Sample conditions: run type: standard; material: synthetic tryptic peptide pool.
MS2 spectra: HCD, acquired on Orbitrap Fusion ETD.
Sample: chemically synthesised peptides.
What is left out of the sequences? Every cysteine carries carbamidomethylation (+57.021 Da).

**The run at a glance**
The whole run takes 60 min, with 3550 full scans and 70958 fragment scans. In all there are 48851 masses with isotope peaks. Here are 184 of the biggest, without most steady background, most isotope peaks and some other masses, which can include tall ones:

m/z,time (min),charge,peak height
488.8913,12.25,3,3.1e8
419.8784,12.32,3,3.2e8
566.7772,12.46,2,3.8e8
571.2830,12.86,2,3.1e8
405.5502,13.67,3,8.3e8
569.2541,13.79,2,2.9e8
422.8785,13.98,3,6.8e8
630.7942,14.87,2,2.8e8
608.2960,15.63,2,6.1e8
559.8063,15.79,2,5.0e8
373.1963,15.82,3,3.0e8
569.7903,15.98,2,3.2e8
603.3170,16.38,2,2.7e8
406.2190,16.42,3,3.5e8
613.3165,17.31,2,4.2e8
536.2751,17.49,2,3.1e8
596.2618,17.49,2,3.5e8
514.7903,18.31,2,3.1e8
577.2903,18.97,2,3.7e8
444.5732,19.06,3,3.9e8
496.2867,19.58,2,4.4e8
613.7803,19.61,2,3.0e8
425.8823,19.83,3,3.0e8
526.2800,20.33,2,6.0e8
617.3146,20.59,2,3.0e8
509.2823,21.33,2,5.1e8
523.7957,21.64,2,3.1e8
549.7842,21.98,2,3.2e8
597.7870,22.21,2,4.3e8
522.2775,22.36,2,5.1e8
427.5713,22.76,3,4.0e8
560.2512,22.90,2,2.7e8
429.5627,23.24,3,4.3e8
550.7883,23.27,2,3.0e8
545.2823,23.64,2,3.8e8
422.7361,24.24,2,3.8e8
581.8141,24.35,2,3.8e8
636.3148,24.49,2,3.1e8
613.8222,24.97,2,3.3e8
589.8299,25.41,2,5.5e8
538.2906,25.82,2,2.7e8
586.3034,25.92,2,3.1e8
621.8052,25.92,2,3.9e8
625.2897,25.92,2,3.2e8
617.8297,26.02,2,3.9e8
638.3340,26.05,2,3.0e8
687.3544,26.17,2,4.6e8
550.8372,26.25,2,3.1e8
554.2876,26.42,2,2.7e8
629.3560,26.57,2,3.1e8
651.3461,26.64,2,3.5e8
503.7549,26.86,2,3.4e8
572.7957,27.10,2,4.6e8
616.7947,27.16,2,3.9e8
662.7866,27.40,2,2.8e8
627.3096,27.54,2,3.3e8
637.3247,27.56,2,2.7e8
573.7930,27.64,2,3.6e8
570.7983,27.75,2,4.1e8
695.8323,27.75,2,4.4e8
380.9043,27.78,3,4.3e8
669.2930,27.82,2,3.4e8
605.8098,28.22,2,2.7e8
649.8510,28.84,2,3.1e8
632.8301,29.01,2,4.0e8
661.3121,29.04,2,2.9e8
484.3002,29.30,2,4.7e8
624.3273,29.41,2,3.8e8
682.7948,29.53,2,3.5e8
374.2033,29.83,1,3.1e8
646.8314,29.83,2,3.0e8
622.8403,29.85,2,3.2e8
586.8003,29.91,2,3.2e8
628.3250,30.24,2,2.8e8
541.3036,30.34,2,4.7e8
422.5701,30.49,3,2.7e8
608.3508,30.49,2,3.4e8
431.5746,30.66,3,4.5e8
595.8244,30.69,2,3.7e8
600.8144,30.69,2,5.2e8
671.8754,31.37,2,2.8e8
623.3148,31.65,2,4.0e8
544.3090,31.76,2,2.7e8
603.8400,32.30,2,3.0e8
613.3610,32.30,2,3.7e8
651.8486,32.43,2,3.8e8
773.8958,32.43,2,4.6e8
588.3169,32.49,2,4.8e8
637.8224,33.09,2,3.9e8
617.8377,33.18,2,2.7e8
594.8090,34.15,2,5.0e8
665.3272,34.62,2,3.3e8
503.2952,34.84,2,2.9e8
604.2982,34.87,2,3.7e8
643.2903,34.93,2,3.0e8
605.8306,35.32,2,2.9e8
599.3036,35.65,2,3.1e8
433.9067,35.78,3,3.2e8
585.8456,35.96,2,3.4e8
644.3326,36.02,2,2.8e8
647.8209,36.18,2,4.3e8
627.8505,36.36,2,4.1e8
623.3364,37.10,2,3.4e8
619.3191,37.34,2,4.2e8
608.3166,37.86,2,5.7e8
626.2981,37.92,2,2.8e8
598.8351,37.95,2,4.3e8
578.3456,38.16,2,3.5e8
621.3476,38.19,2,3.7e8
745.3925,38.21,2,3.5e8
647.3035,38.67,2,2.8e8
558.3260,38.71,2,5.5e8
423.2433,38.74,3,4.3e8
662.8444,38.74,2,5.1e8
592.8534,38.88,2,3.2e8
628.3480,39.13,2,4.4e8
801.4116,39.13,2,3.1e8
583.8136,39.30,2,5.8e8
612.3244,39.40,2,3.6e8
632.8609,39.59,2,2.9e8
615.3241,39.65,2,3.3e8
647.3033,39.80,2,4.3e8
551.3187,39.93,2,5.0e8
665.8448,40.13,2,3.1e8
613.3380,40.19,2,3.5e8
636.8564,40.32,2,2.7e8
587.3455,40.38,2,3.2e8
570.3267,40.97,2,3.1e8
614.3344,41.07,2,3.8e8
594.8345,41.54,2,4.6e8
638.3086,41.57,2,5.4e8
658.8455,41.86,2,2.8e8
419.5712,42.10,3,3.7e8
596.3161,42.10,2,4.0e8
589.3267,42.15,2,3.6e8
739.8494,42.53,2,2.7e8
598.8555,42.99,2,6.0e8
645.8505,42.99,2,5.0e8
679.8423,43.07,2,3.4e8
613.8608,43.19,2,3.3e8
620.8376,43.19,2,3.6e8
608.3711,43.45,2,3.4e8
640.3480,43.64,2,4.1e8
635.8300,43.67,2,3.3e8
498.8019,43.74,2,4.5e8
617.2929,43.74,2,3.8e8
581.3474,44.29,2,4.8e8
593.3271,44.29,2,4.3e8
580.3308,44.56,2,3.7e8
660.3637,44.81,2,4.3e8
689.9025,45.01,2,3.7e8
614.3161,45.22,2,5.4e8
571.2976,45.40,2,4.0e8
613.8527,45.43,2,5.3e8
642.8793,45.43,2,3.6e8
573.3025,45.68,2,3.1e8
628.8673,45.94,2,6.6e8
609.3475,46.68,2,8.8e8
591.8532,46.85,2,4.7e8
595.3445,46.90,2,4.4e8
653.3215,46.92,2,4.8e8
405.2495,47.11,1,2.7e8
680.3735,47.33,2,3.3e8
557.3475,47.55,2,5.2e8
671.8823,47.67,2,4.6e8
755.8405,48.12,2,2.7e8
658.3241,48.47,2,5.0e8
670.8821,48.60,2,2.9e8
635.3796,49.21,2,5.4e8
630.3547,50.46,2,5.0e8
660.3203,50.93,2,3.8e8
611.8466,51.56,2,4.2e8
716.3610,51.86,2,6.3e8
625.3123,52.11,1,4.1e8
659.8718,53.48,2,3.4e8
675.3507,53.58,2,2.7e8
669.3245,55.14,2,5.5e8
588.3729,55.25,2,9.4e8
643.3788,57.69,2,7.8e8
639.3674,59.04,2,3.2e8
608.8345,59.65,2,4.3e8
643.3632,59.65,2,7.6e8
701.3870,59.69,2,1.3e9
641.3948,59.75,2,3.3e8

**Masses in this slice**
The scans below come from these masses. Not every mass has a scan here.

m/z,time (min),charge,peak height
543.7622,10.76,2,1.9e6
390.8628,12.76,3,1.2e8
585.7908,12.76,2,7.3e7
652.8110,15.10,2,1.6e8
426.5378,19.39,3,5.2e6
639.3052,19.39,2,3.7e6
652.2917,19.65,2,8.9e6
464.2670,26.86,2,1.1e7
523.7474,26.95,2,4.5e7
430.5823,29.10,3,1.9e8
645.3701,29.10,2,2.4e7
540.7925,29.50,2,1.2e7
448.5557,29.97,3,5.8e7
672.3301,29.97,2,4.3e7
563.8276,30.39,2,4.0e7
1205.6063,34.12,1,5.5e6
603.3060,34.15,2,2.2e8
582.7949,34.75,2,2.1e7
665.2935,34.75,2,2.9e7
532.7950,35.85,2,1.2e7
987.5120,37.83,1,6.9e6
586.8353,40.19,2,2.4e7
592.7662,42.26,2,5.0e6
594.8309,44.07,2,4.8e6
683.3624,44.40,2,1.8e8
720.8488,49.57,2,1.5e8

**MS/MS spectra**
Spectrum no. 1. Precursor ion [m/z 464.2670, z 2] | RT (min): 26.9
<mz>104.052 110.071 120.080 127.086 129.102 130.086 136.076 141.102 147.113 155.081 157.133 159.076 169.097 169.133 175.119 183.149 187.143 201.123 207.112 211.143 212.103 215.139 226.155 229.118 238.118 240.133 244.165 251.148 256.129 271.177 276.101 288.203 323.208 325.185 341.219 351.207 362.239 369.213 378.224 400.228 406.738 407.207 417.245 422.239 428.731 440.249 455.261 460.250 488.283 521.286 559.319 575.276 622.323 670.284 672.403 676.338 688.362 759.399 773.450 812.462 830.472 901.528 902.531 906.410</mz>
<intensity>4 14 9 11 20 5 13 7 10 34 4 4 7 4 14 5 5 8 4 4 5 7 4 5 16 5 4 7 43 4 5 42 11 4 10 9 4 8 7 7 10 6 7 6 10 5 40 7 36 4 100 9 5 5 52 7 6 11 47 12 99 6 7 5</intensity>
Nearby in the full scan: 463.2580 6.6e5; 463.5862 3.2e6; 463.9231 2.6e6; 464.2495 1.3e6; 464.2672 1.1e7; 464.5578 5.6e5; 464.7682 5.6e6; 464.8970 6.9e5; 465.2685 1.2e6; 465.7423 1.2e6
Fragment annotation:
175.119	y(1) +R
288.203	y(2) +I
417.245	y(3) +E
488.283	y(4) +A
559.319	y(5) +A
672.403	y(6) +L
773.450	y(7) +T
830.472	y(8) +G
155.081	b(2) +PG
256.129	b(3) +T
369.213	b(4) +L
440.249	b(5) +A
271.177	y(2)-NH3
378.224	y(7)-H2O++
812.462	y(8)-H2O
406.738	y(8)-H2O++
238.118	b(3)-H2O
351.207	b(4)-H2O
422.239	b(5)-H2O
622.323	b(7)-H2O
127.086	a(2)
341.219	a(4)
455.261	prec-H2O++
159.076	internal GT
187.143	internal TL-CO
215.139	internal TL
Top candidate: PGTLAAEIR, probability 0.99

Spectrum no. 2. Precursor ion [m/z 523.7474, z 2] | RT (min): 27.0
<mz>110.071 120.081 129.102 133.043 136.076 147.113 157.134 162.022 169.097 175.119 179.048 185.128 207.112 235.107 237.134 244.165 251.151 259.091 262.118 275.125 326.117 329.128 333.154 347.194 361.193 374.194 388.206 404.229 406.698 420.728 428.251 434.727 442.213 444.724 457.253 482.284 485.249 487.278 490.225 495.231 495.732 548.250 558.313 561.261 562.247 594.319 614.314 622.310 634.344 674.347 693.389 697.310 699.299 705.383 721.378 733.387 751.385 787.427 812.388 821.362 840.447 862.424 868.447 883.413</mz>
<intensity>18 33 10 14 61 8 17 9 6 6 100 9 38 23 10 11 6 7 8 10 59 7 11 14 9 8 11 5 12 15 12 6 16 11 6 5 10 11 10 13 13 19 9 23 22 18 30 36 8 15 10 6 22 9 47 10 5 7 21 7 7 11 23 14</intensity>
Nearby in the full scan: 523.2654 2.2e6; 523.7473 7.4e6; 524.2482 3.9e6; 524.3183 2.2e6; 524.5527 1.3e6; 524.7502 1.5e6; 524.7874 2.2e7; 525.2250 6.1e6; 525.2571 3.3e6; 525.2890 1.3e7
Fragment annotation:
179.048	y(1) +C
326.117	y(2) +F
562.247	y(4) +HV
699.299	y(5) +H
812.388	y(6) +L
406.698	y(6)++
442.213	y(7)++ +A
235.107	b(2) +YA
485.249	b(4) +LH
622.310	b(5) +H
721.378	b(6) +V
361.193	b(6)++
868.447	b(7) +F
434.727	b(7)++
207.112	a(2)
457.253	a(4)
594.319	a(5)
693.389	a(6)
840.447	a(7)
157.134	internal AL-CO
185.128	internal AL
237.134	internal HV
251.151	internal LH
275.125	internal HH
374.194	internal HHV
388.206	internal LHH
487.278	internal LHHV
110.071	immonium H
120.081	immonium F
133.043	immonium C(cam)
136.076	immonium Y
Top candidate: YALHHVFC, probability 0.99

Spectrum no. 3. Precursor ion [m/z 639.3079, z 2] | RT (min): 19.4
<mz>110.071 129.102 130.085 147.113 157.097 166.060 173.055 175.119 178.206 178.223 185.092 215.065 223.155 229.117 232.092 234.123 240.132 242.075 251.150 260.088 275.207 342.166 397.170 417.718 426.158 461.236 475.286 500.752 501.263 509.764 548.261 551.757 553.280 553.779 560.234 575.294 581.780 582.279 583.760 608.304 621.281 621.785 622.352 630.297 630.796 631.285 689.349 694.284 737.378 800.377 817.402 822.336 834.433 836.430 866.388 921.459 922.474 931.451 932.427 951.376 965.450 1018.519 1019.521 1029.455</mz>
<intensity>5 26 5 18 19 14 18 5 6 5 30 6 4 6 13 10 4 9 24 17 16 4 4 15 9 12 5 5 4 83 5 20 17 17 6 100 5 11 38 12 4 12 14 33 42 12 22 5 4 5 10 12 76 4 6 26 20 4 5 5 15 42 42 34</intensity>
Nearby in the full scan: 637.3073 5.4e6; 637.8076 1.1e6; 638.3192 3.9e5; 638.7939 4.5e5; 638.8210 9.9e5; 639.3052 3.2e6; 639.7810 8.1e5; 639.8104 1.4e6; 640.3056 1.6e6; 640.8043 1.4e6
Fragment annotation:
147.113	y(1) +K
275.207	y(2) +K
475.286	y(4) +AE
622.352	y(5) +F
737.378	y(6) +D
834.433	y(7) +P
417.718	y(7)++
921.459	y(8) +S
461.236	y(8)++
1018.519	y(9) +P
509.764	y(9)++
553.280	y(10)++ +S
581.780	y(11)++ +G
173.055	b(2) +N(+0.98)G
260.088	b(3) +S
129.102	y(1)-H2O
130.085	y(1)-NH3
817.402	y(7)-NH3
500.752	y(9)-H2O++
242.075	b(3)-H2O
426.158	b(5)-H2O
232.092	a(3)
630.297	prec-H2O++
630.796	prec-NH3++
157.097	internal SP-CO
185.092	internal SP
397.170	internal PSPD
560.234	internal PDFAE
553.779	y(10)++ 13C
922.474	y(8) 13C
1019.521	y(9) 13C
Top candidate: N(+0.98)GSPSPDFAEKK, probability 0.90

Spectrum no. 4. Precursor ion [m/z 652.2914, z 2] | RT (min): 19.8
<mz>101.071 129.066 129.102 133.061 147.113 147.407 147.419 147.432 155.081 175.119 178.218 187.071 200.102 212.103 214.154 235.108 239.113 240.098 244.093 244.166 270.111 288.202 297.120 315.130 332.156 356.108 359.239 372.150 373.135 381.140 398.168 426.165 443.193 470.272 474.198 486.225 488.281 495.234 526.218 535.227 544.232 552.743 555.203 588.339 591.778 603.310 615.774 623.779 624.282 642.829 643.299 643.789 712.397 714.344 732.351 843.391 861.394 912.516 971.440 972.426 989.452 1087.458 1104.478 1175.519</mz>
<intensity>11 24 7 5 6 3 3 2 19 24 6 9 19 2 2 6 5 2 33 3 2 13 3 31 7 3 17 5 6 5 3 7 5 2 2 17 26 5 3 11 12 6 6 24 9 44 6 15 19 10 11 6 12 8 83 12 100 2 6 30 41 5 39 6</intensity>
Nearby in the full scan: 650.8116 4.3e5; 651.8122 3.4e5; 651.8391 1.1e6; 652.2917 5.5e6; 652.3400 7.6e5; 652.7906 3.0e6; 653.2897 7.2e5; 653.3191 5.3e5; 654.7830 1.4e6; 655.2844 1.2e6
Fragment annotation:
175.119	y(1) +R
732.351	y(6)
861.394	y(7) +E
989.452	y(9) +GA
495.234	y(9)++
1104.478	y(10) +D
552.743	y(10)++
200.102	b(3) +AAG
315.130	b(4) +D
372.150	b(5) +G
714.344	y(6)-H2O
843.391	y(7)-H2O
971.440	y(9)-H2O
972.426	y(9)-NH3
486.225	y(9)-H2O++
1087.458	y(10)-NH3
544.232	y(10)-NH3++
297.120	b(4)-H2O
101.071	internal AG-CO
129.066	internal AG
244.093	internal AGD
373.135	internal DGAE
Top candidate: AAGDGAETTPEER, probability 0.55; AAGDGEATTPEER, probability 0.15; anything else, probability 0.30
Two adjacent residues could be the other way round.

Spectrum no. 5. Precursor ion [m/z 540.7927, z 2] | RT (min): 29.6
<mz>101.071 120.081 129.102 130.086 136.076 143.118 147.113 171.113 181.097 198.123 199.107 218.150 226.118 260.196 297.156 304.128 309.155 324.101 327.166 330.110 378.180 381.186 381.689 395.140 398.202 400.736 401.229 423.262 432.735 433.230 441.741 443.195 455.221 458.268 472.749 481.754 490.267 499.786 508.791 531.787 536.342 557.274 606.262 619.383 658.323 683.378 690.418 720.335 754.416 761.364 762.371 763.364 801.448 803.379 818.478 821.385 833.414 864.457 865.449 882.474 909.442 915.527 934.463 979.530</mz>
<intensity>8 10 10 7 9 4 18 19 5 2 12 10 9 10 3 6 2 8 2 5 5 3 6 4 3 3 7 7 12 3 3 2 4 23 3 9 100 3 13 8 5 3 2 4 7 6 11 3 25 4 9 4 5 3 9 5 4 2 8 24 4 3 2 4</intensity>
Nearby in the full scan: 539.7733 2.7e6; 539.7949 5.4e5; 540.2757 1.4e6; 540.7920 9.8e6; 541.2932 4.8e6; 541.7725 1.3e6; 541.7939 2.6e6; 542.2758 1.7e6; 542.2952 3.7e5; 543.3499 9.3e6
Fragment annotation:
147.113	y(1) +K
260.196	y(2) +L
423.262	y(3) +Y
536.342	y(4) +L
683.378	y(5) +M(+15.99)
754.416	y(6) +A
882.474	y(7) +Q
441.741	y(7)++
979.530	y(8) +P
490.267	y(8)++
199.107	b(2) +TP
327.166	b(3) +Q
398.202	b(4) +A
658.323	b(6) +M(+15.99)L
821.385	b(7) +Y
934.463	b(8) +L
129.102	y(1)-H2O
130.086	y(1)-NH3
619.383	y(5)-CH4SO
690.418	y(6)-CH4SO
818.478	y(7)-CH4SO
865.449	y(7)-NH3
433.230	y(7)-NH3++
915.527	y(8)-CH4SO
458.268	y(8)-CH4SO++
481.754	y(8)-NH3++
181.097	b(2)-H2O
309.155	b(3)-H2O
803.379	b(7)-H2O
171.113	a(2)
508.791	prec-CH4SO++
531.787	prec-H2O++
198.123	internal PQ-CO
226.118	internal PQ
297.156	internal PQA
557.274	internal PQAM(+15.99)L
720.335	internal PQAM(+15.99)LY
101.071	immonium Q
136.076	immonium Y
Top candidate: TPQAM(+15.99)LYLK, probability 0.99

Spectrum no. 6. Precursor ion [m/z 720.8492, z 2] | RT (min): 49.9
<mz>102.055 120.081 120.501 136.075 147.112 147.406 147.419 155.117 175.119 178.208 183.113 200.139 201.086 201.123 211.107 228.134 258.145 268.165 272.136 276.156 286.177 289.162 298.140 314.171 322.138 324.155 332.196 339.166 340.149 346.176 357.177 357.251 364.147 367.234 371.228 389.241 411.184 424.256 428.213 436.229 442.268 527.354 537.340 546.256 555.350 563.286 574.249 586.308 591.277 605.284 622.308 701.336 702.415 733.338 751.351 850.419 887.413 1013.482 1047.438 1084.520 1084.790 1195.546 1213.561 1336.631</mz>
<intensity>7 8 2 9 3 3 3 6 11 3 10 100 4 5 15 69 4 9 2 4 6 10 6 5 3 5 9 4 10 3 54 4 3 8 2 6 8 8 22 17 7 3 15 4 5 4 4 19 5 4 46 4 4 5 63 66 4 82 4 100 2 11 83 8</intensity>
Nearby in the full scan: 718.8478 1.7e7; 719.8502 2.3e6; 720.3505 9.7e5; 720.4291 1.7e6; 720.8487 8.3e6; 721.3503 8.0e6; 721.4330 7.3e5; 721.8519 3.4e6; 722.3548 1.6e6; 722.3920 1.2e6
Fragment annotation:
175.119	y(1) +R
289.162	y(2) +N
436.229	y(3) +F
622.308	y(4) +W
751.351	y(5) +E
850.419	y(6) +V
1013.482	y(7) +Y
1084.520	y(8) +A
1213.561	y(9) +E
228.134	b(2) +NL
357.177	b(3) +E
428.213	b(4) +A
591.277	b(5) +Y
272.136	y(2)-NH3
605.284	y(4)-NH3
733.338	y(5)-H2O
1195.546	y(9)-H2O
211.107	b(2)-NH3
339.166	b(3)-H2O
340.149	b(3)-NH3
411.184	b(4)-NH3
574.249	b(5)-NH3
200.139	a(2)
563.286	a(5)
201.086	internal EA
314.171	internal LEA
364.147	internal EAY
102.055	immonium E
120.081	immonium F
136.075	immonium Y
Top candidate: NLEAYVEWFNR, probability 0.99

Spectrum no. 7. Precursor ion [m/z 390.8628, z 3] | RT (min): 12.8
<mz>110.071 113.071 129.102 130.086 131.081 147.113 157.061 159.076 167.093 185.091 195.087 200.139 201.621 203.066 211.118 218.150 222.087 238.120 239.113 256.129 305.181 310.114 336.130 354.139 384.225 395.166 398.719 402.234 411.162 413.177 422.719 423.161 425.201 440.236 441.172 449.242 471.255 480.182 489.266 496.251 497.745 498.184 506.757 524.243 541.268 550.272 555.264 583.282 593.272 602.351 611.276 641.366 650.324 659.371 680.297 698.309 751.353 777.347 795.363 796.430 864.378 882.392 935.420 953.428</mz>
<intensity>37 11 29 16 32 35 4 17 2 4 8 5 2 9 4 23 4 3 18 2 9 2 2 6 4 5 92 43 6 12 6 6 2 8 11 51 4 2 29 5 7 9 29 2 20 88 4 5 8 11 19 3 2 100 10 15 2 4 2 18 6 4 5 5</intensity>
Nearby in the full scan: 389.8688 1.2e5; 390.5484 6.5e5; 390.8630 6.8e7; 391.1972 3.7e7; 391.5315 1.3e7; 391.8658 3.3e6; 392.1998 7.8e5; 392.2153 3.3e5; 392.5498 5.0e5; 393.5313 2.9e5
Fragment annotation:
147.113	y(1) +K
218.150	y(2) +A
305.181	y(3) +S
402.234	y(4) +P
201.621	y(4)++
489.266	y(5) +S
602.351	y(6) +L
659.371	y(7) +G
796.430	y(8) +H
398.719	y(8)++
449.242	y(9)++ +T
506.757	y(10)++ +D
550.272	y(11)++ +S
159.076	b(2) +AS
953.428	b(10)
129.102	y(1)-H2O
130.086	y(1)-NH3
200.139	y(2)-H2O
384.225	y(4)-H2O
471.255	y(5)-H2O
641.366	y(7)-H2O
440.236	y(9)-H2O++
541.268	y(11)-H2O++
935.420	b(10)-H2O
131.081	a(2)
167.093	internal HG-CO
185.091	internal SP
195.087	internal HG
203.066	internal SD
211.118	internal TH-CO
238.120	internal PSA-H2O
239.113	internal TH
256.129	internal PSA
336.130	internal DTH-H2O
354.139	internal DTH
411.162	internal DTHG
441.172	internal SDTH
110.071	immonium H
Top candidate: ASDTHGLSPSAK, probability 0.99

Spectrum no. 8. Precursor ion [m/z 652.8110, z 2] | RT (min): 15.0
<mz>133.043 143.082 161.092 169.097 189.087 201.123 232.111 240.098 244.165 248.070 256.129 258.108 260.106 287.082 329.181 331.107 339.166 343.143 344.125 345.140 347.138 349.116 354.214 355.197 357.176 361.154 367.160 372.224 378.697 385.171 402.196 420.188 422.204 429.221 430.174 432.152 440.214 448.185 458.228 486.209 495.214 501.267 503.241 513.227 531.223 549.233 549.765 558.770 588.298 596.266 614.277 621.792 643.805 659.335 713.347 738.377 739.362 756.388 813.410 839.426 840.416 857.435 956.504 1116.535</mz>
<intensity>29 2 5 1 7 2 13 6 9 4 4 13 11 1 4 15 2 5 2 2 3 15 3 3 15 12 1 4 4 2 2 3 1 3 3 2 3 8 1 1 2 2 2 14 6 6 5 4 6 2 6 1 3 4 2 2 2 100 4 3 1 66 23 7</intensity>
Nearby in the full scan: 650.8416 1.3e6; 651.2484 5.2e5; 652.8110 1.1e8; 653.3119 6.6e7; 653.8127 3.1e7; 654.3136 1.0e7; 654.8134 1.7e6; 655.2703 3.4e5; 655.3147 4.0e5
Fragment annotation:
244.165	y(2) +PK
372.224	y(3) +Q
501.267	y(4) +E
588.298	y(5) +S
659.335	y(6) +A
756.388	y(7) +P
378.697	y(7)++
857.435	y(8) +T
429.221	y(8)++
956.504	y(9) +V
1116.535	y(10) +C
558.770	y(10)++
189.087	b(2) +TS
349.116	b(3) +C
448.185	b(4) +V
549.233	b(5) +T
354.214	y(3)-H2O
355.197	y(3)-NH3
738.377	y(7)-H2O
739.362	y(7)-NH3
839.426	y(8)-H2O
840.416	y(8)-NH3
549.765	y(10)-H2O++
331.107	b(3)-H2O
430.174	b(4)-H2O
531.223	b(5)-H2O
161.092	a(2)
420.188	a(4)
643.805	prec-H2O++
169.097	internal PA
201.123	internal VT
232.111	internal CV-CO
240.098	internal EQ-H2O
248.070	internal SC
256.129	internal PAS
258.108	internal EQ
260.106	internal CV
343.143	internal CVT-H2O
345.140	internal SEQ
347.138	internal SCV
357.176	internal TPAS
361.154	internal CVT
385.171	internal PASE
513.227	internal PASEQ
133.043	immonium C(cam)
Top candidate: TSCVTPASEQPK, probability 0.99

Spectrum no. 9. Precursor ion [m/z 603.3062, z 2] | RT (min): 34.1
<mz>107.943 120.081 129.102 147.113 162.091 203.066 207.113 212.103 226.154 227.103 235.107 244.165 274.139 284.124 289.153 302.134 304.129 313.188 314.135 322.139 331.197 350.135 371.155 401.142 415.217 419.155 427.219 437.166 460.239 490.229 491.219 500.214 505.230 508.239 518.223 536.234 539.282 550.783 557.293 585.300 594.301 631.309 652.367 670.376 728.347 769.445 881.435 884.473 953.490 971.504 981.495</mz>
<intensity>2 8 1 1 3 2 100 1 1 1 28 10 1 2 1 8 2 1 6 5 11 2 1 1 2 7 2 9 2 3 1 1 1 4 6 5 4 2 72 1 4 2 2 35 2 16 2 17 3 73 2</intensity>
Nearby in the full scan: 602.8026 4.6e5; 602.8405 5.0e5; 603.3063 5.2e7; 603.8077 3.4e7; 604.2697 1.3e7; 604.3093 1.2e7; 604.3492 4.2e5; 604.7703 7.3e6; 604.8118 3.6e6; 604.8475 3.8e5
Fragment annotation:
147.113	y(1) +K
244.165	y(2) +P
331.197	y(3) +S
460.239	y(4) +E
557.293	y(5) +P
670.376	y(6) +L
769.445	y(7) +V
884.473	y(8) +D
971.504	y(9) +S
235.107	b(2) +SF
322.139	b(3) +S
437.166	b(4) +D
536.234	b(5) +V
129.102	y(1)-H2O
226.154	y(2)-H2O
313.188	y(3)-H2O
539.282	y(5)-H2O
652.367	y(6)-H2O
953.490	y(9)-H2O
550.783	y(10)-H2O++
304.129	b(3)-H2O
419.155	b(4)-H2O
518.223	b(5)-H2O
631.309	b(6)-H2O
207.113	a(2)
508.239	a(5)
594.301	prec-H2O++
203.066	internal SD
227.103	internal PE
284.124	internal SDV-H2O
302.134	internal SDV
314.135	internal PES
350.135	internal FSD
415.217	internal SDVL
427.219	internal LPES
120.081	immonium F
Top candidate: SFSDVLPESPK, probability 0.99

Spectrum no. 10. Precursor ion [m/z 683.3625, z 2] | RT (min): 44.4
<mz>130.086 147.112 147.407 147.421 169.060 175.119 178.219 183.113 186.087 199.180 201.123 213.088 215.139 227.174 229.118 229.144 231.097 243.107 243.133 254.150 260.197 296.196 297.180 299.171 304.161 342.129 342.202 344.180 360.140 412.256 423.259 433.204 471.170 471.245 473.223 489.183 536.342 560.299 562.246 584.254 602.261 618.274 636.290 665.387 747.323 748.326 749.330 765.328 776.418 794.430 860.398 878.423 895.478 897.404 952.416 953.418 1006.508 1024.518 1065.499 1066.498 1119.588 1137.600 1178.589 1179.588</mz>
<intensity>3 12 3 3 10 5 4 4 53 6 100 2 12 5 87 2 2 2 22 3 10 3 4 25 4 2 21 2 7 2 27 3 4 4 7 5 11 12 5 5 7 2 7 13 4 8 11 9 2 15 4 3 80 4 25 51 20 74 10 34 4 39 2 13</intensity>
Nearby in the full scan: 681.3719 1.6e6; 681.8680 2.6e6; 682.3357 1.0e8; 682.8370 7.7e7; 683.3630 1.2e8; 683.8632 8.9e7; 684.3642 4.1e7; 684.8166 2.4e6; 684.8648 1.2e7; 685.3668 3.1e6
Fragment annotation:
147.112	y(1) +K
260.197	y(2) +I
423.259	y(3) +Y
536.342	y(4) +I
665.387	y(5) +E
794.430	y(6) +E
895.478	y(7) +T
1024.518	y(8) +E
1137.600	y(9) +L
229.118	b(2) +DL
342.202	b(3) +L
471.245	b(4) +E
130.086	y(1)-NH3
776.418	y(6)-H2O
1006.508	y(8)-H2O
1119.588	y(9)-H2O
560.299	y(9)-H2O++
201.123	a(2)
199.180	internal LL-CO
213.088	internal ET-H2O
215.139	internal LE-CO
227.174	internal LL
231.097	internal ET
243.133	internal LE
342.129	internal ETE-H2O
344.180	internal LET
360.140	internal ETE
473.223	internal LETE
489.183	internal ETEE
Top candidate: DLLETEEIYIK, probability 0.99

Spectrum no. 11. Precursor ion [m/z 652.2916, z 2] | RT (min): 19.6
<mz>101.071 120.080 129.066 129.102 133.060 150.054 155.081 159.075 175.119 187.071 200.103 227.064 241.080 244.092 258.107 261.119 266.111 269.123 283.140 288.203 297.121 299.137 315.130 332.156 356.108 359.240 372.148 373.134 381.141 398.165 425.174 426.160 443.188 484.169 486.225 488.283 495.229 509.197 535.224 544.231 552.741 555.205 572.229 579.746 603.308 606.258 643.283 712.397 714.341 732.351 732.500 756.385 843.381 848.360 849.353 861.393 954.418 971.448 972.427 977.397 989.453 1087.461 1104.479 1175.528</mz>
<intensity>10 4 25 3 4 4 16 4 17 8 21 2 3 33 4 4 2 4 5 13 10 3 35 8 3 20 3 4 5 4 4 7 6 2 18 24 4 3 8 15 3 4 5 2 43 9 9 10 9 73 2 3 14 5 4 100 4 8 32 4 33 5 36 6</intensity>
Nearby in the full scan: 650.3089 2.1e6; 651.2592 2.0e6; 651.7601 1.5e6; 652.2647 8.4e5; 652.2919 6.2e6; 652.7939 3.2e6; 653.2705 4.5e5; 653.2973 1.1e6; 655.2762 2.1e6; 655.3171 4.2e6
Fragment annotation:
175.119	y(1) +R
732.351	y(6)
861.393	y(7) +E
989.453	y(9) +GA
495.229	y(9)++
1104.479	y(10) +D
552.741	y(10)++
200.103	b(3) +AAG
315.130	b(4) +D
372.148	b(5) +G
443.188	b(6) +A
572.229	b(7) +E
714.341	y(6)-H2O
843.381	y(7)-H2O
971.448	y(9)-H2O
972.427	y(9)-NH3
486.225	y(9)-H2O++
1087.461	y(10)-NH3
544.231	y(10)-NH3++
297.121	b(4)-H2O
425.174	b(6)-H2O
643.283	prec-H2O++
101.071	internal AG-CO
129.066	internal AG
244.092	internal AGD
258.107	internal GAE
373.134	internal DGAE
Top candidate: AAGDGAETTPEER, probability 0.65; AAGDGEATTPEER, probability 0.05; anything else, probability 0.30
Two adjacent residues could be the other way round.

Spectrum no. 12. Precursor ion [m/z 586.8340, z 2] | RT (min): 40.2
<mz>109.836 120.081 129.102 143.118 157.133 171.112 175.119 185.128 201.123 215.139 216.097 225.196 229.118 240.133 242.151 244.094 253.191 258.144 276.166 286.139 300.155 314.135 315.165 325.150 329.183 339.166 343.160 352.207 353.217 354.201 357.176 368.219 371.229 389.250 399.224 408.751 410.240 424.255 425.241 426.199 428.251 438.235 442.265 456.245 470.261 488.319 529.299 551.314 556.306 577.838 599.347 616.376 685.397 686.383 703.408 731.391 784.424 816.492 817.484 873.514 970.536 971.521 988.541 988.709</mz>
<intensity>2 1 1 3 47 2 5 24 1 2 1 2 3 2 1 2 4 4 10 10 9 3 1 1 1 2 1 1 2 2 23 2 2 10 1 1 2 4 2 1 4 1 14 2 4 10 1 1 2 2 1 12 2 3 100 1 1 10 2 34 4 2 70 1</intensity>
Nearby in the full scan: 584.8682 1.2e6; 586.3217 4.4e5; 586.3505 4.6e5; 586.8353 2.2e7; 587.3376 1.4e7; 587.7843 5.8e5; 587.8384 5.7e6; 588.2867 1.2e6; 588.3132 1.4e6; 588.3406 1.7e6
Fragment annotation:
175.119	y(1) +R
276.166	y(2) +T
389.250	y(3) +L
488.319	y(4) +V
616.376	y(5) +Q
703.408	y(6) +S
352.207	y(6)++
816.492	y(7) +I
408.751	y(7)++
873.514	y(8) +G
988.541	y(9) +D
551.314	y(10)++ +L
185.128	b(2) +AL
300.155	b(3) +D
357.176	b(4) +G
470.261	b(5) +I
784.424	b(8) +SQV
599.347	y(5)-NH3
685.397	y(6)-H2O
686.383	y(6)-NH3
428.251	y(8)-H2O++
970.536	y(9)-H2O
971.521	y(9)-NH3
339.166	b(4)-H2O
157.133	a(2)
329.183	a(4)
442.265	a(5)
143.118	internal GI-CO
171.112	internal GI
201.123	internal IS
215.139	internal LT
216.097	internal SQ
229.118	internal LD
240.133	internal GIS-H2O
258.144	internal GIS
286.139	internal LDG
315.165	internal SQV
399.224	internal LDGI
817.484	y(7) 13C
Top candidate: ALDGISQVLTR, probability 0.99

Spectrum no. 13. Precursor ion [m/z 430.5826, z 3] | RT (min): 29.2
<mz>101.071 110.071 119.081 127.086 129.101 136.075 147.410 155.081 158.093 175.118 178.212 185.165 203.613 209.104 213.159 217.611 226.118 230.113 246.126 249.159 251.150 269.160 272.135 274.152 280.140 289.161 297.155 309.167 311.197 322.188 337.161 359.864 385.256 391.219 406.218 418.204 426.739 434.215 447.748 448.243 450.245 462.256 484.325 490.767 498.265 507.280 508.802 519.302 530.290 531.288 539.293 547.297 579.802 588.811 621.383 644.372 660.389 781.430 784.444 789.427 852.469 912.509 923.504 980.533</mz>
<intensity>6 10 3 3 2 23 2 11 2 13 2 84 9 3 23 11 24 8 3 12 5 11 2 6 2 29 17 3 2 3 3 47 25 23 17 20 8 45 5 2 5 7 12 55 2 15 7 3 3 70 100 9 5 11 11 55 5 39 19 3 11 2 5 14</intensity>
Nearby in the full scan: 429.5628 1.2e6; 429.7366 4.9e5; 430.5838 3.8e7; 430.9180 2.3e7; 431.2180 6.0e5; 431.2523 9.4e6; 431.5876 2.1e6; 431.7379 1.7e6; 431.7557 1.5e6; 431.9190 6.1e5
Fragment annotation:
175.118	y(1) +R
289.161	y(2) +N
418.204	y(3) +E
531.288	y(4) +L
644.372	y(5) +I
781.430	y(6) +H
391.219	y(6)++
852.469	y(7) +A
426.739	y(7)++
923.504	y(8) +A
462.256	y(8)++
980.533	y(9) +G
490.767	y(9)++
539.293	y(10)++ +P
359.864	y(10)+++
213.159	b(2) +IV
158.093	y(1)-NH3
272.135	y(2)-NH3
530.290	y(10)-H2O++
185.165	a(2)
127.086	internal PG-CO
155.081	internal PG
209.104	internal AH
226.118	internal PGA
251.150	internal HI
280.140	internal AAH
297.155	internal PGAA
322.188	internal AHI
337.161	internal GAAH
434.215	internal PGAAH
547.297	internal PGAAHI
110.071	immonium H
Top candidate: IVPGAAHILENR, probability 0.99

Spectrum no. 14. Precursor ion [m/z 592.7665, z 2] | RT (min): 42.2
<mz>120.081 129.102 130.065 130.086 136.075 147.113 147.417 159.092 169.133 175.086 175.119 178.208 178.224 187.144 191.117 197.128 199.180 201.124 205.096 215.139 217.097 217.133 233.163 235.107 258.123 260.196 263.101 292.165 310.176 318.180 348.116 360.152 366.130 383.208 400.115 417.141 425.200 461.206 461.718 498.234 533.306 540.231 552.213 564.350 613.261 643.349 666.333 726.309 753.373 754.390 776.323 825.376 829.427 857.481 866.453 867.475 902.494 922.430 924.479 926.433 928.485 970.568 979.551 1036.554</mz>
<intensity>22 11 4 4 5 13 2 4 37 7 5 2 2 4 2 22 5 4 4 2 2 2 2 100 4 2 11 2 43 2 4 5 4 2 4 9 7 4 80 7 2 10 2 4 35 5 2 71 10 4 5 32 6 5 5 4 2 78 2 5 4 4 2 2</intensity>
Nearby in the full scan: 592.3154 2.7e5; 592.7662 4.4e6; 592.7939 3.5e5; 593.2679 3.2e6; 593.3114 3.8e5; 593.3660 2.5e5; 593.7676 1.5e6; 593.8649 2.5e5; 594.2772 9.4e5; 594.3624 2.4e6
Fragment annotation:
147.113	y(1) +K
310.176	y(2) +Y
425.200	y(3) +D
540.231	y(4) +D
726.309	y(5) +W
825.376	y(6) +V
922.430	y(7) +P
461.718	y(7)++
263.101	b(2) +DF
360.152	b(3) +P
129.102	y(1)-H2O
130.086	y(1)-NH3
292.165	y(2)-H2O
235.107	a(2)
169.133	internal PV-CO
197.128	internal PV
383.208	internal PVW
417.141	internal WDD
498.234	internal PVWD
613.261	internal PVWDD
776.323	internal PVWDDY
120.081	immonium F
136.075	immonium Y
159.092	immonium W
Top candidate: DFPVWDDYK, probability 0.99

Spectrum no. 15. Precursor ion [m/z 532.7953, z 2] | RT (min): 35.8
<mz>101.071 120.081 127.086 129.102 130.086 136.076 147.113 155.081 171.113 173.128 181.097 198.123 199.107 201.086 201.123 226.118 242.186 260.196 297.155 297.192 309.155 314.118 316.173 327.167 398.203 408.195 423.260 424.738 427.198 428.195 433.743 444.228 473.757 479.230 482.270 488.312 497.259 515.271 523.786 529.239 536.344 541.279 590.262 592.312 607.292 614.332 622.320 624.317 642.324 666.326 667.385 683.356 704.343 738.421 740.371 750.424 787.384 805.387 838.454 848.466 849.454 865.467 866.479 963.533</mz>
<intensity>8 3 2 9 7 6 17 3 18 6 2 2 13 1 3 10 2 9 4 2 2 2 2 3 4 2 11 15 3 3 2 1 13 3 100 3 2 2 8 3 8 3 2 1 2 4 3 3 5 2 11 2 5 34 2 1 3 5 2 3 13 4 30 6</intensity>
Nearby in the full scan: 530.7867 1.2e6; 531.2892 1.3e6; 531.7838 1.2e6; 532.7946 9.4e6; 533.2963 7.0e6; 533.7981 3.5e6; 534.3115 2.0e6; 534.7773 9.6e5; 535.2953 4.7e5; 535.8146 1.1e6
Against scan 5, the neutral mass is about 15.99 Da lighter. The peaks in common include that scan's b(2), b(3), b(4), y(1), y(2), y(3) and y(4). Moved by the same mass: that scan's b(6) to 642.324, b(7) to 805.387, y(5) to 667.385, y(6) to 738.421, y(7) to 866.479.
Fragment annotation:
147.113	y(1) +K
260.196	y(2) +L
423.260	y(3) +Y
536.344	y(4) +L
667.385	y(5) +M
738.421	y(6) +A
866.479	y(7) +Q
433.743	y(7)++
963.533	y(8) +P
482.270	y(8)++
199.107	b(2) +TP
327.167	b(3) +Q
398.203	b(4) +A
529.239	b(5) +M
642.324	b(6) +L
805.387	b(7) +Y
129.102	y(1)-H2O
130.086	y(1)-NH3
242.186	y(2)-H2O
849.454	y(7)-NH3
473.757	y(8)-NH3++
181.097	b(2)-H2O
309.155	b(3)-H2O
624.317	b(6)-H2O
787.384	b(7)-H2O
171.113	a(2)
614.332	a(6)
523.786	prec-H2O++
198.123	internal PQ-CO
226.118	internal PQ
297.155	internal PQA
316.173	internal AML
408.195	internal MLY
428.195	internal PQAM
444.228	internal QAML
479.230	internal AMLY
541.279	internal PQAML
704.343	internal PQAMLY
101.071	immonium Q
136.076	immonium Y
Top candidate: TPQAMLYLK, probability 0.99

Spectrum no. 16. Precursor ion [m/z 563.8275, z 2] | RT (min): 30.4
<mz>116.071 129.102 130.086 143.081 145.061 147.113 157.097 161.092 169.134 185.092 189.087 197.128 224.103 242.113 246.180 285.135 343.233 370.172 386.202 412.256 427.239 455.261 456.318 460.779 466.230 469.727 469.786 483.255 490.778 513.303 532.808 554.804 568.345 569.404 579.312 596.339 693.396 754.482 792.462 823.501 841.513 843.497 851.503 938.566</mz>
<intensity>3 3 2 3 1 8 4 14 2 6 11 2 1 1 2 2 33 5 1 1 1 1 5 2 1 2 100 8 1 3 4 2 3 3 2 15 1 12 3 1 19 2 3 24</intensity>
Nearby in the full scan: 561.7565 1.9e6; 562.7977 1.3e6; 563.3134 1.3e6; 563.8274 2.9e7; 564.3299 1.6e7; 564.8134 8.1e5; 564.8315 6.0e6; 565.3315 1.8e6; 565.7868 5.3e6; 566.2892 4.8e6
Fragment annotation:
147.113	y(1) +K
246.180	y(2) +V
343.233	y(3) +P
456.318	y(4) +I
569.404	y(5) +L
754.482	y(7) +GQ
841.513	y(8) +S
938.566	y(9) +P
469.786	y(9)++
513.303	y(10)++ +S
189.087	b(2) +TS
129.102	y(1)-H2O
130.086	y(1)-NH3
823.501	y(8)-H2O
412.256	y(8)-H2O++
460.779	y(9)-H2O++
161.092	a(2)
145.061	internal SG
157.097	internal SP-CO
169.134	internal PV-CO
185.092	internal SP
197.128	internal PV
224.103	internal PSG-H2O
242.113	internal PSG
370.172	internal PSGQ
386.202	internal SGQL
483.255	internal PSGQL
596.339	internal PSGQLI
Top candidate: TSPSGQLIPVK, probability 0.99

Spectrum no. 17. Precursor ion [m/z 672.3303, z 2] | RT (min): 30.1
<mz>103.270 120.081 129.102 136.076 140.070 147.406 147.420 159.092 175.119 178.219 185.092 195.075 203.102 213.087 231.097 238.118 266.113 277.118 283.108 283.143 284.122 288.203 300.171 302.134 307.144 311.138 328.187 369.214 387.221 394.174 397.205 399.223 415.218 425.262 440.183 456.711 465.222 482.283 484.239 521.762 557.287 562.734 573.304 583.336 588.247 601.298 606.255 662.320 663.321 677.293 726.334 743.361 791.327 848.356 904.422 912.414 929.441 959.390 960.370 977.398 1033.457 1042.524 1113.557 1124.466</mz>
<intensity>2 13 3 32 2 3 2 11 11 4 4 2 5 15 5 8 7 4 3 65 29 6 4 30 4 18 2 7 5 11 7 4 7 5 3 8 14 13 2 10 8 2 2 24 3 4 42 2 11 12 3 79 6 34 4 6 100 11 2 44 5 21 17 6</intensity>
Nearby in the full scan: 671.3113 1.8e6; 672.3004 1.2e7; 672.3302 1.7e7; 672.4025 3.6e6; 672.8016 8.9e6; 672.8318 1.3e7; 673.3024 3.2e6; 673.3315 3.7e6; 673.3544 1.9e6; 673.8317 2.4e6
Fragment annotation:
175.119	y(1) +R
288.203	y(2) +I
425.262	y(3) +H
482.283	y(4) +G
583.336	y(5) +T
743.361	y(6) +C
929.441	y(7) +W
465.222	y(7)++
1042.524	y(8) +L
521.762	y(8)++
1113.557	y(9) +A
557.287	y(9)++
231.097	b(2) +ET
302.134	b(3) +A
415.218	b(4) +L
601.298	b(5) +W
726.334	y(6)-NH3
912.414	y(7)-NH3
456.711	y(7)-NH3++
213.087	b(2)-H2O
284.122	b(3)-H2O
397.205	b(4)-H2O
203.102	a(2)
387.221	a(4)
573.304	a(5)
663.321	prec-H2O++
300.171	internal LW
159.092	immonium W
Top candidate: ETALWCTGHIR, probability 0.99

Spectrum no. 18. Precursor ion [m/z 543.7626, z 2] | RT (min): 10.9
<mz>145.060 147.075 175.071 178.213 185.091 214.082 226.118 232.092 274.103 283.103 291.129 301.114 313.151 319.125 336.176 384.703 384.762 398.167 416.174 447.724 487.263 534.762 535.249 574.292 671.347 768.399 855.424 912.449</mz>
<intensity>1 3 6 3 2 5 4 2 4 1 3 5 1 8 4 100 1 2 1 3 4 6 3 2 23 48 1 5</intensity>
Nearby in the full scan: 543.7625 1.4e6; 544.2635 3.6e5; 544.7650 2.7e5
Fragment annotation:
487.263	y(4)
574.292	y(5) +S
671.347	y(6) +P
336.176	y(6)++
768.399	y(7) +P
384.703	y(7)++
855.424	y(8) +S
912.449	y(9) +G
175.071	b(2) +SS
232.092	b(3) +G
319.125	b(4) +S
416.174	b(5) +P
447.724	y(9)-H2O++
214.082	b(3)-H2O
301.114	b(4)-H2O
398.167	b(5)-H2O
147.075	a(2)
291.129	a(4)
534.762	prec-H2O++
535.249	prec-NH3++
145.060	internal SG
185.091	internal SP
226.118	internal PQ
313.151	internal SPQ
Top candidate: SSGSPPSPQSR, probability 0.99

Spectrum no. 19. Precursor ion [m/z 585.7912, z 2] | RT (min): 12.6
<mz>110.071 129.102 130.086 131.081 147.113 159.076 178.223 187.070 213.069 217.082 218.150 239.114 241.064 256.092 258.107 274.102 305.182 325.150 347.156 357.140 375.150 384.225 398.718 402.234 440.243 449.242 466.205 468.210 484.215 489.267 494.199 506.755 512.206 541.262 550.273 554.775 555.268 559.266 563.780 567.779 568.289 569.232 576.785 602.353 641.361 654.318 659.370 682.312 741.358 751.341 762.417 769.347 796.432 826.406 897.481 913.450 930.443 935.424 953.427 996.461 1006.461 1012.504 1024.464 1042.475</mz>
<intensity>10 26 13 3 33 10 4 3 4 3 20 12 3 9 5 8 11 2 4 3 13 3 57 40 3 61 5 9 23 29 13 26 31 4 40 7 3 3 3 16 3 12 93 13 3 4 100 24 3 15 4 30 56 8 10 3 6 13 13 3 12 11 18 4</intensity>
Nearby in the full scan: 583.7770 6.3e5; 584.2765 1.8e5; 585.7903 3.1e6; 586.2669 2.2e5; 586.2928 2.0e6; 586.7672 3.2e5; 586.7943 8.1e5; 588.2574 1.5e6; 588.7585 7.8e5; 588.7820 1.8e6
The same neutral mass as scan 7, in a different charge state and at about the same time. Shared peaks include scan 7's y(5), y(6), y(7), y(8), y(8)++, y(9)++, y(10)++ and y(11)++.
Fragment annotation:
147.113	y(1) +K
218.150	y(2) +A
305.182	y(3) +S
402.234	y(4) +P
489.267	y(5) +S
602.353	y(6) +L
659.370	y(7) +G
796.432	y(8) +H
398.718	y(8)++
897.481	y(9) +T
449.242	y(9)++
1012.504	y(10) +D
506.755	y(10)++
550.273	y(11)++ +S
159.076	b(2) +AS
274.102	b(3) +D
375.150	b(4) +T
512.206	b(5) +H
569.232	b(6) +G
682.312	b(7) +L
769.347	b(8) +S
953.427	b(10) +PS
1024.464	b(11) +A
129.102	y(1)-H2O
130.086	y(1)-NH3
384.225	y(4)-H2O
641.361	y(7)-H2O
440.243	y(9)-H2O++
541.262	y(11)-H2O++
256.092	b(3)-H2O
357.140	b(4)-H2O
494.199	b(5)-H2O
751.341	b(8)-H2O
935.424	b(10)-H2O
468.210	b(10)-H2O++
1006.461	b(11)-H2O
131.081	a(2)
347.156	a(4)
484.215	a(5)
654.318	a(7)
741.358	a(8)
996.461	a(11)
576.785	prec-H2O++
217.082	internal DT
239.114	internal TH
110.071	immonium H
Top candidate: ASDTHGLSPSAK, probability 0.99

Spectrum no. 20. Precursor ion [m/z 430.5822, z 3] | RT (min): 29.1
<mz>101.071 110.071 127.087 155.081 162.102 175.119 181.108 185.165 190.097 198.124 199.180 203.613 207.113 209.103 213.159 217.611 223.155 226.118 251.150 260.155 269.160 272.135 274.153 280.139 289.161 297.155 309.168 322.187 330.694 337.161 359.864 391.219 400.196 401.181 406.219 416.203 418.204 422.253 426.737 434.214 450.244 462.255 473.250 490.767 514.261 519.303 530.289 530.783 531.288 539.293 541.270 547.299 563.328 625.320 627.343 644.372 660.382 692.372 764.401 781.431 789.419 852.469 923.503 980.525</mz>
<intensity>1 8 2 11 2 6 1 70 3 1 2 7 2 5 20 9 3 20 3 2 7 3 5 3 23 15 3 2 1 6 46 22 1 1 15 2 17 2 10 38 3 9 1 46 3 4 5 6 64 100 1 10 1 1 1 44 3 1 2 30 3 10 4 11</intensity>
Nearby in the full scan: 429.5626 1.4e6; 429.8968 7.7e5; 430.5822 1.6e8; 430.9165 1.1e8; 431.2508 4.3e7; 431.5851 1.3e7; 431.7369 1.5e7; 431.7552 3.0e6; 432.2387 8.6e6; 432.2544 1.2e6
Same precursor as scan 13 and at about the same time. Shared peaks include that scan's y(7), y(7)++, y(8), y(8)++, y(9), y(9)++, y(10)++ and y(10)+++.
Fragment annotation:
175.119	y(1) +R
289.161	y(2) +N
418.204	y(3) +E
531.288	y(4) +L
644.372	y(5) +I
781.431	y(6) +H
391.219	y(6)++
852.469	y(7) +A
426.737	y(7)++
923.503	y(8) +A
462.255	y(8)++
980.525	y(9) +G
490.767	y(9)++
539.293	y(10)++ +P
359.864	y(10)+++
213.159	b(2) +IV
272.135	y(2)-NH3
400.196	y(3)-H2O
401.181	y(3)-NH3
514.261	y(4)-NH3
627.343	y(5)-NH3
764.401	y(6)-NH3
530.289	y(10)-H2O++
530.783	y(10)-NH3++
185.165	a(2)
127.087	internal PG-CO
155.081	internal PG
181.108	internal AH-CO
209.103	internal AH
223.155	internal HI-CO
226.118	internal PGA
251.150	internal HI
280.139	internal AAH
297.155	internal PGAA
322.187	internal AHI
337.161	internal GAAH
434.214	internal PGAAH
547.299	internal PGAAHI
110.071	immonium H
Top candidate: IVPGAAHILENR, probability 0.99

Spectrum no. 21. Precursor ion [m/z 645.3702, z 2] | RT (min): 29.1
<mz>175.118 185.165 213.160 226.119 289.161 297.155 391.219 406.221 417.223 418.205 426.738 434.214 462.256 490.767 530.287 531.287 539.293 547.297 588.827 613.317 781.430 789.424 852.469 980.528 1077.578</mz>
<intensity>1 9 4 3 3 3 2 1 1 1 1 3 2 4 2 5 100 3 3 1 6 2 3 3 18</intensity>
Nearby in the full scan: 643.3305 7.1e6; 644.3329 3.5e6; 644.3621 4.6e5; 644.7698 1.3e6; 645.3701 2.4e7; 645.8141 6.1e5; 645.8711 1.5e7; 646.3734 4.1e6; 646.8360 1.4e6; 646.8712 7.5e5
Same neutral mass as scan 13, at another charge and at about the same time. The peaks in common include scan 13's y(6), y(6)++, y(7), y(7)++, y(8)++, y(9), y(9)++ and y(10)++.
Fragment annotation:
175.118	y(1) +R
289.161	y(2) +N
418.205	y(3) +E
531.287	y(4) +L
781.430	y(6) +HI
391.219	y(6)++
852.469	y(7) +A
426.738	y(7)++
462.256	y(8)++ +A
980.528	y(9) +G
490.767	y(9)++
1077.578	y(10) +P
539.293	y(10)++
588.827	y(11)++ +V
213.160	b(2) +IV
530.287	y(10)-H2O++
185.165	a(2)
226.119	internal PGA
297.155	internal PGAA
434.214	internal PGAAH
547.297	internal PGAAHI
Top candidate: IVPGAAHILENR, probability 0.99

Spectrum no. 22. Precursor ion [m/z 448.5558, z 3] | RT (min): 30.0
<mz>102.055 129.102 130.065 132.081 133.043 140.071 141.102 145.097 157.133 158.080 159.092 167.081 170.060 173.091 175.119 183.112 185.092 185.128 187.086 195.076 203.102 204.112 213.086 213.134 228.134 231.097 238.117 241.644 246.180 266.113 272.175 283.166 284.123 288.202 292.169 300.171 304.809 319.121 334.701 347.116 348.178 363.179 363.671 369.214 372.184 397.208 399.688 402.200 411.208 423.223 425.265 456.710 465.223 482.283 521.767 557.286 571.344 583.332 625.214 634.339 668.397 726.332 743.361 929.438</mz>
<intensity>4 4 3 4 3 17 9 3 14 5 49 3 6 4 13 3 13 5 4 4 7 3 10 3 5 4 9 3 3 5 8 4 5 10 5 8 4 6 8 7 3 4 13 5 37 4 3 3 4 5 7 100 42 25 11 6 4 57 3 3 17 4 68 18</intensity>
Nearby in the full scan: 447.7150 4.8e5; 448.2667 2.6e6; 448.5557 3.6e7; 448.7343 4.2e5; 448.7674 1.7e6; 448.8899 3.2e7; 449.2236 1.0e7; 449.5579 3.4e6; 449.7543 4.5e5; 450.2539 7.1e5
The same neutral mass as scan 17, in a different charge state and at about the same time. The peaks in common include that scan's y(3), y(4), y(5), y(6), y(7), y(7)++, y(8)++ and y(9)++.
Fragment annotation:
175.119	y(1) +R
288.202	y(2) +I
425.265	y(3) +H
213.134	y(3)++
482.283	y(4) +G
241.644	y(4)++
583.332	y(5) +T
292.169	y(5)++
743.361	y(6) +C
372.184	y(6)++
929.438	y(7) +W
465.223	y(7)++
521.767	y(8)++ +L
348.178	y(8)+++
557.286	y(9)++ +A
231.097	b(2) +ET
283.166	y(5)-H2O++
726.332	y(6)-NH3
363.179	y(6)-H2O++
363.671	y(6)-NH3++
456.710	y(7)-NH3++
213.086	b(2)-H2O
284.123	b(3)-H2O
397.208	b(4)-H2O
102.055	a(1)
203.102	a(2)
145.097	internal TA-CO
157.133	internal AL-CO
173.091	internal TA
185.128	internal AL
272.175	internal LW-CO
300.171	internal LW
319.121	internal WC-CO
347.116	internal WC
133.043	immonium C(cam)
159.092	immonium W
Top candidate: ETALWCTGHIR, probability 0.99

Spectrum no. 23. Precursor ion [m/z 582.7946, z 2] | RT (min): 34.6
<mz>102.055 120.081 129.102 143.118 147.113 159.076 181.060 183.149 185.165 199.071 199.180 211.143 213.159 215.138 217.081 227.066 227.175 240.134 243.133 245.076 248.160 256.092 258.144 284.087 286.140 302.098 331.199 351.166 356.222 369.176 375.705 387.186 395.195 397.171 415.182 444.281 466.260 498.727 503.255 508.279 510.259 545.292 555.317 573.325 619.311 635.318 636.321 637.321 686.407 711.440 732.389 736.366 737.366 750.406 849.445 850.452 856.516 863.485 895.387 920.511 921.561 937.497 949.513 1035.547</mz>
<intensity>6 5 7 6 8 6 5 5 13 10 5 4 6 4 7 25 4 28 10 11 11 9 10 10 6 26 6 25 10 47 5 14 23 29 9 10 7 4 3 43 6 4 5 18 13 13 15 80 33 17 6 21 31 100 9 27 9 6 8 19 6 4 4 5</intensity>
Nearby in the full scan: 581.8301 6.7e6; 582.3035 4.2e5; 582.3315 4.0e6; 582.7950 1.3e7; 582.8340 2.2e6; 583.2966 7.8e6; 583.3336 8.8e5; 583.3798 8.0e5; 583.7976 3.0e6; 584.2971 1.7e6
Fragment annotation:
147.113	y(1) +K
248.160	y(2) +T
395.195	y(3) +M(+15.99)
508.279	y(4) +I
637.321	y(5) +E
750.406	y(6) +L
375.705	y(6)++
863.485	y(7) +L
920.511	y(8) +G
1035.547	y(9) +D
245.076	b(2) +ED
302.098	b(3) +G
415.182	b(4) +L
129.102	y(1)-H2O
331.199	y(3)-CH4SO
444.281	y(4)-CH4SO
573.325	y(5)-CH4SO
619.311	y(5)-H2O
686.407	y(6)-CH4SO
732.389	y(6)-H2O
856.516	y(8)-CH4SO
227.066	b(2)-H2O
284.087	b(3)-H2O
397.171	b(4)-H2O
510.259	b(5)-H2O
102.055	a(1)
217.081	a(2)
387.186	a(4)
199.180	internal LL-CO
215.138	internal LE-CO
227.175	internal LL
243.133	internal LE
286.140	internal DGL
356.222	internal LLE
503.255	internal LEIM(+15.99)
Top candidate: EDGLLEIM(+15.99)TK, probability 0.99

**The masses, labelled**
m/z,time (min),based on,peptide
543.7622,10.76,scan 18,SSGSPPSPQSR
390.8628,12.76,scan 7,ASDTHGLSPSAK
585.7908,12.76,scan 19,ASDTHGLSPSAK
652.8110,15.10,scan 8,TSCVTPASEQPK
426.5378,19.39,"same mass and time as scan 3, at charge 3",N(+0.98)GSPSPDFAEKK
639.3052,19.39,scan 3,N(+0.98)GSPSPDFAEKK
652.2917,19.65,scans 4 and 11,AAGDGAETTPEER (uncertain)
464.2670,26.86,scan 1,PGTLAAEIR
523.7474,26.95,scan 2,YALHHVFC
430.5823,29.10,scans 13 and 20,IVPGAAHILENR
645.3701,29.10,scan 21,IVPGAAHILENR
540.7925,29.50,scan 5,TPQAM(+15.99)LYLK
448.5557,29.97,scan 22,ETALWCTGHIR
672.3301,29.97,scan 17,ETALWCTGHIR
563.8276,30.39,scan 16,TSPSGQLIPVK
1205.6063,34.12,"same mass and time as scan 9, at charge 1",SFSDVLPESPK
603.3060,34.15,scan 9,SFSDVLPESPK
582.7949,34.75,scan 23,EDGLLEIM(+15.99)TK
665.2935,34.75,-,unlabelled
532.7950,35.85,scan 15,TPQAMLYLK
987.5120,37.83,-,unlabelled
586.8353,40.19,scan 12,ALDGISQVLTR
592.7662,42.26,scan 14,DFPVWDDYK
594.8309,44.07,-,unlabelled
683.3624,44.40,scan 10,DLLETEEIYIK
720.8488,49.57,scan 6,NLEAYVEWFNR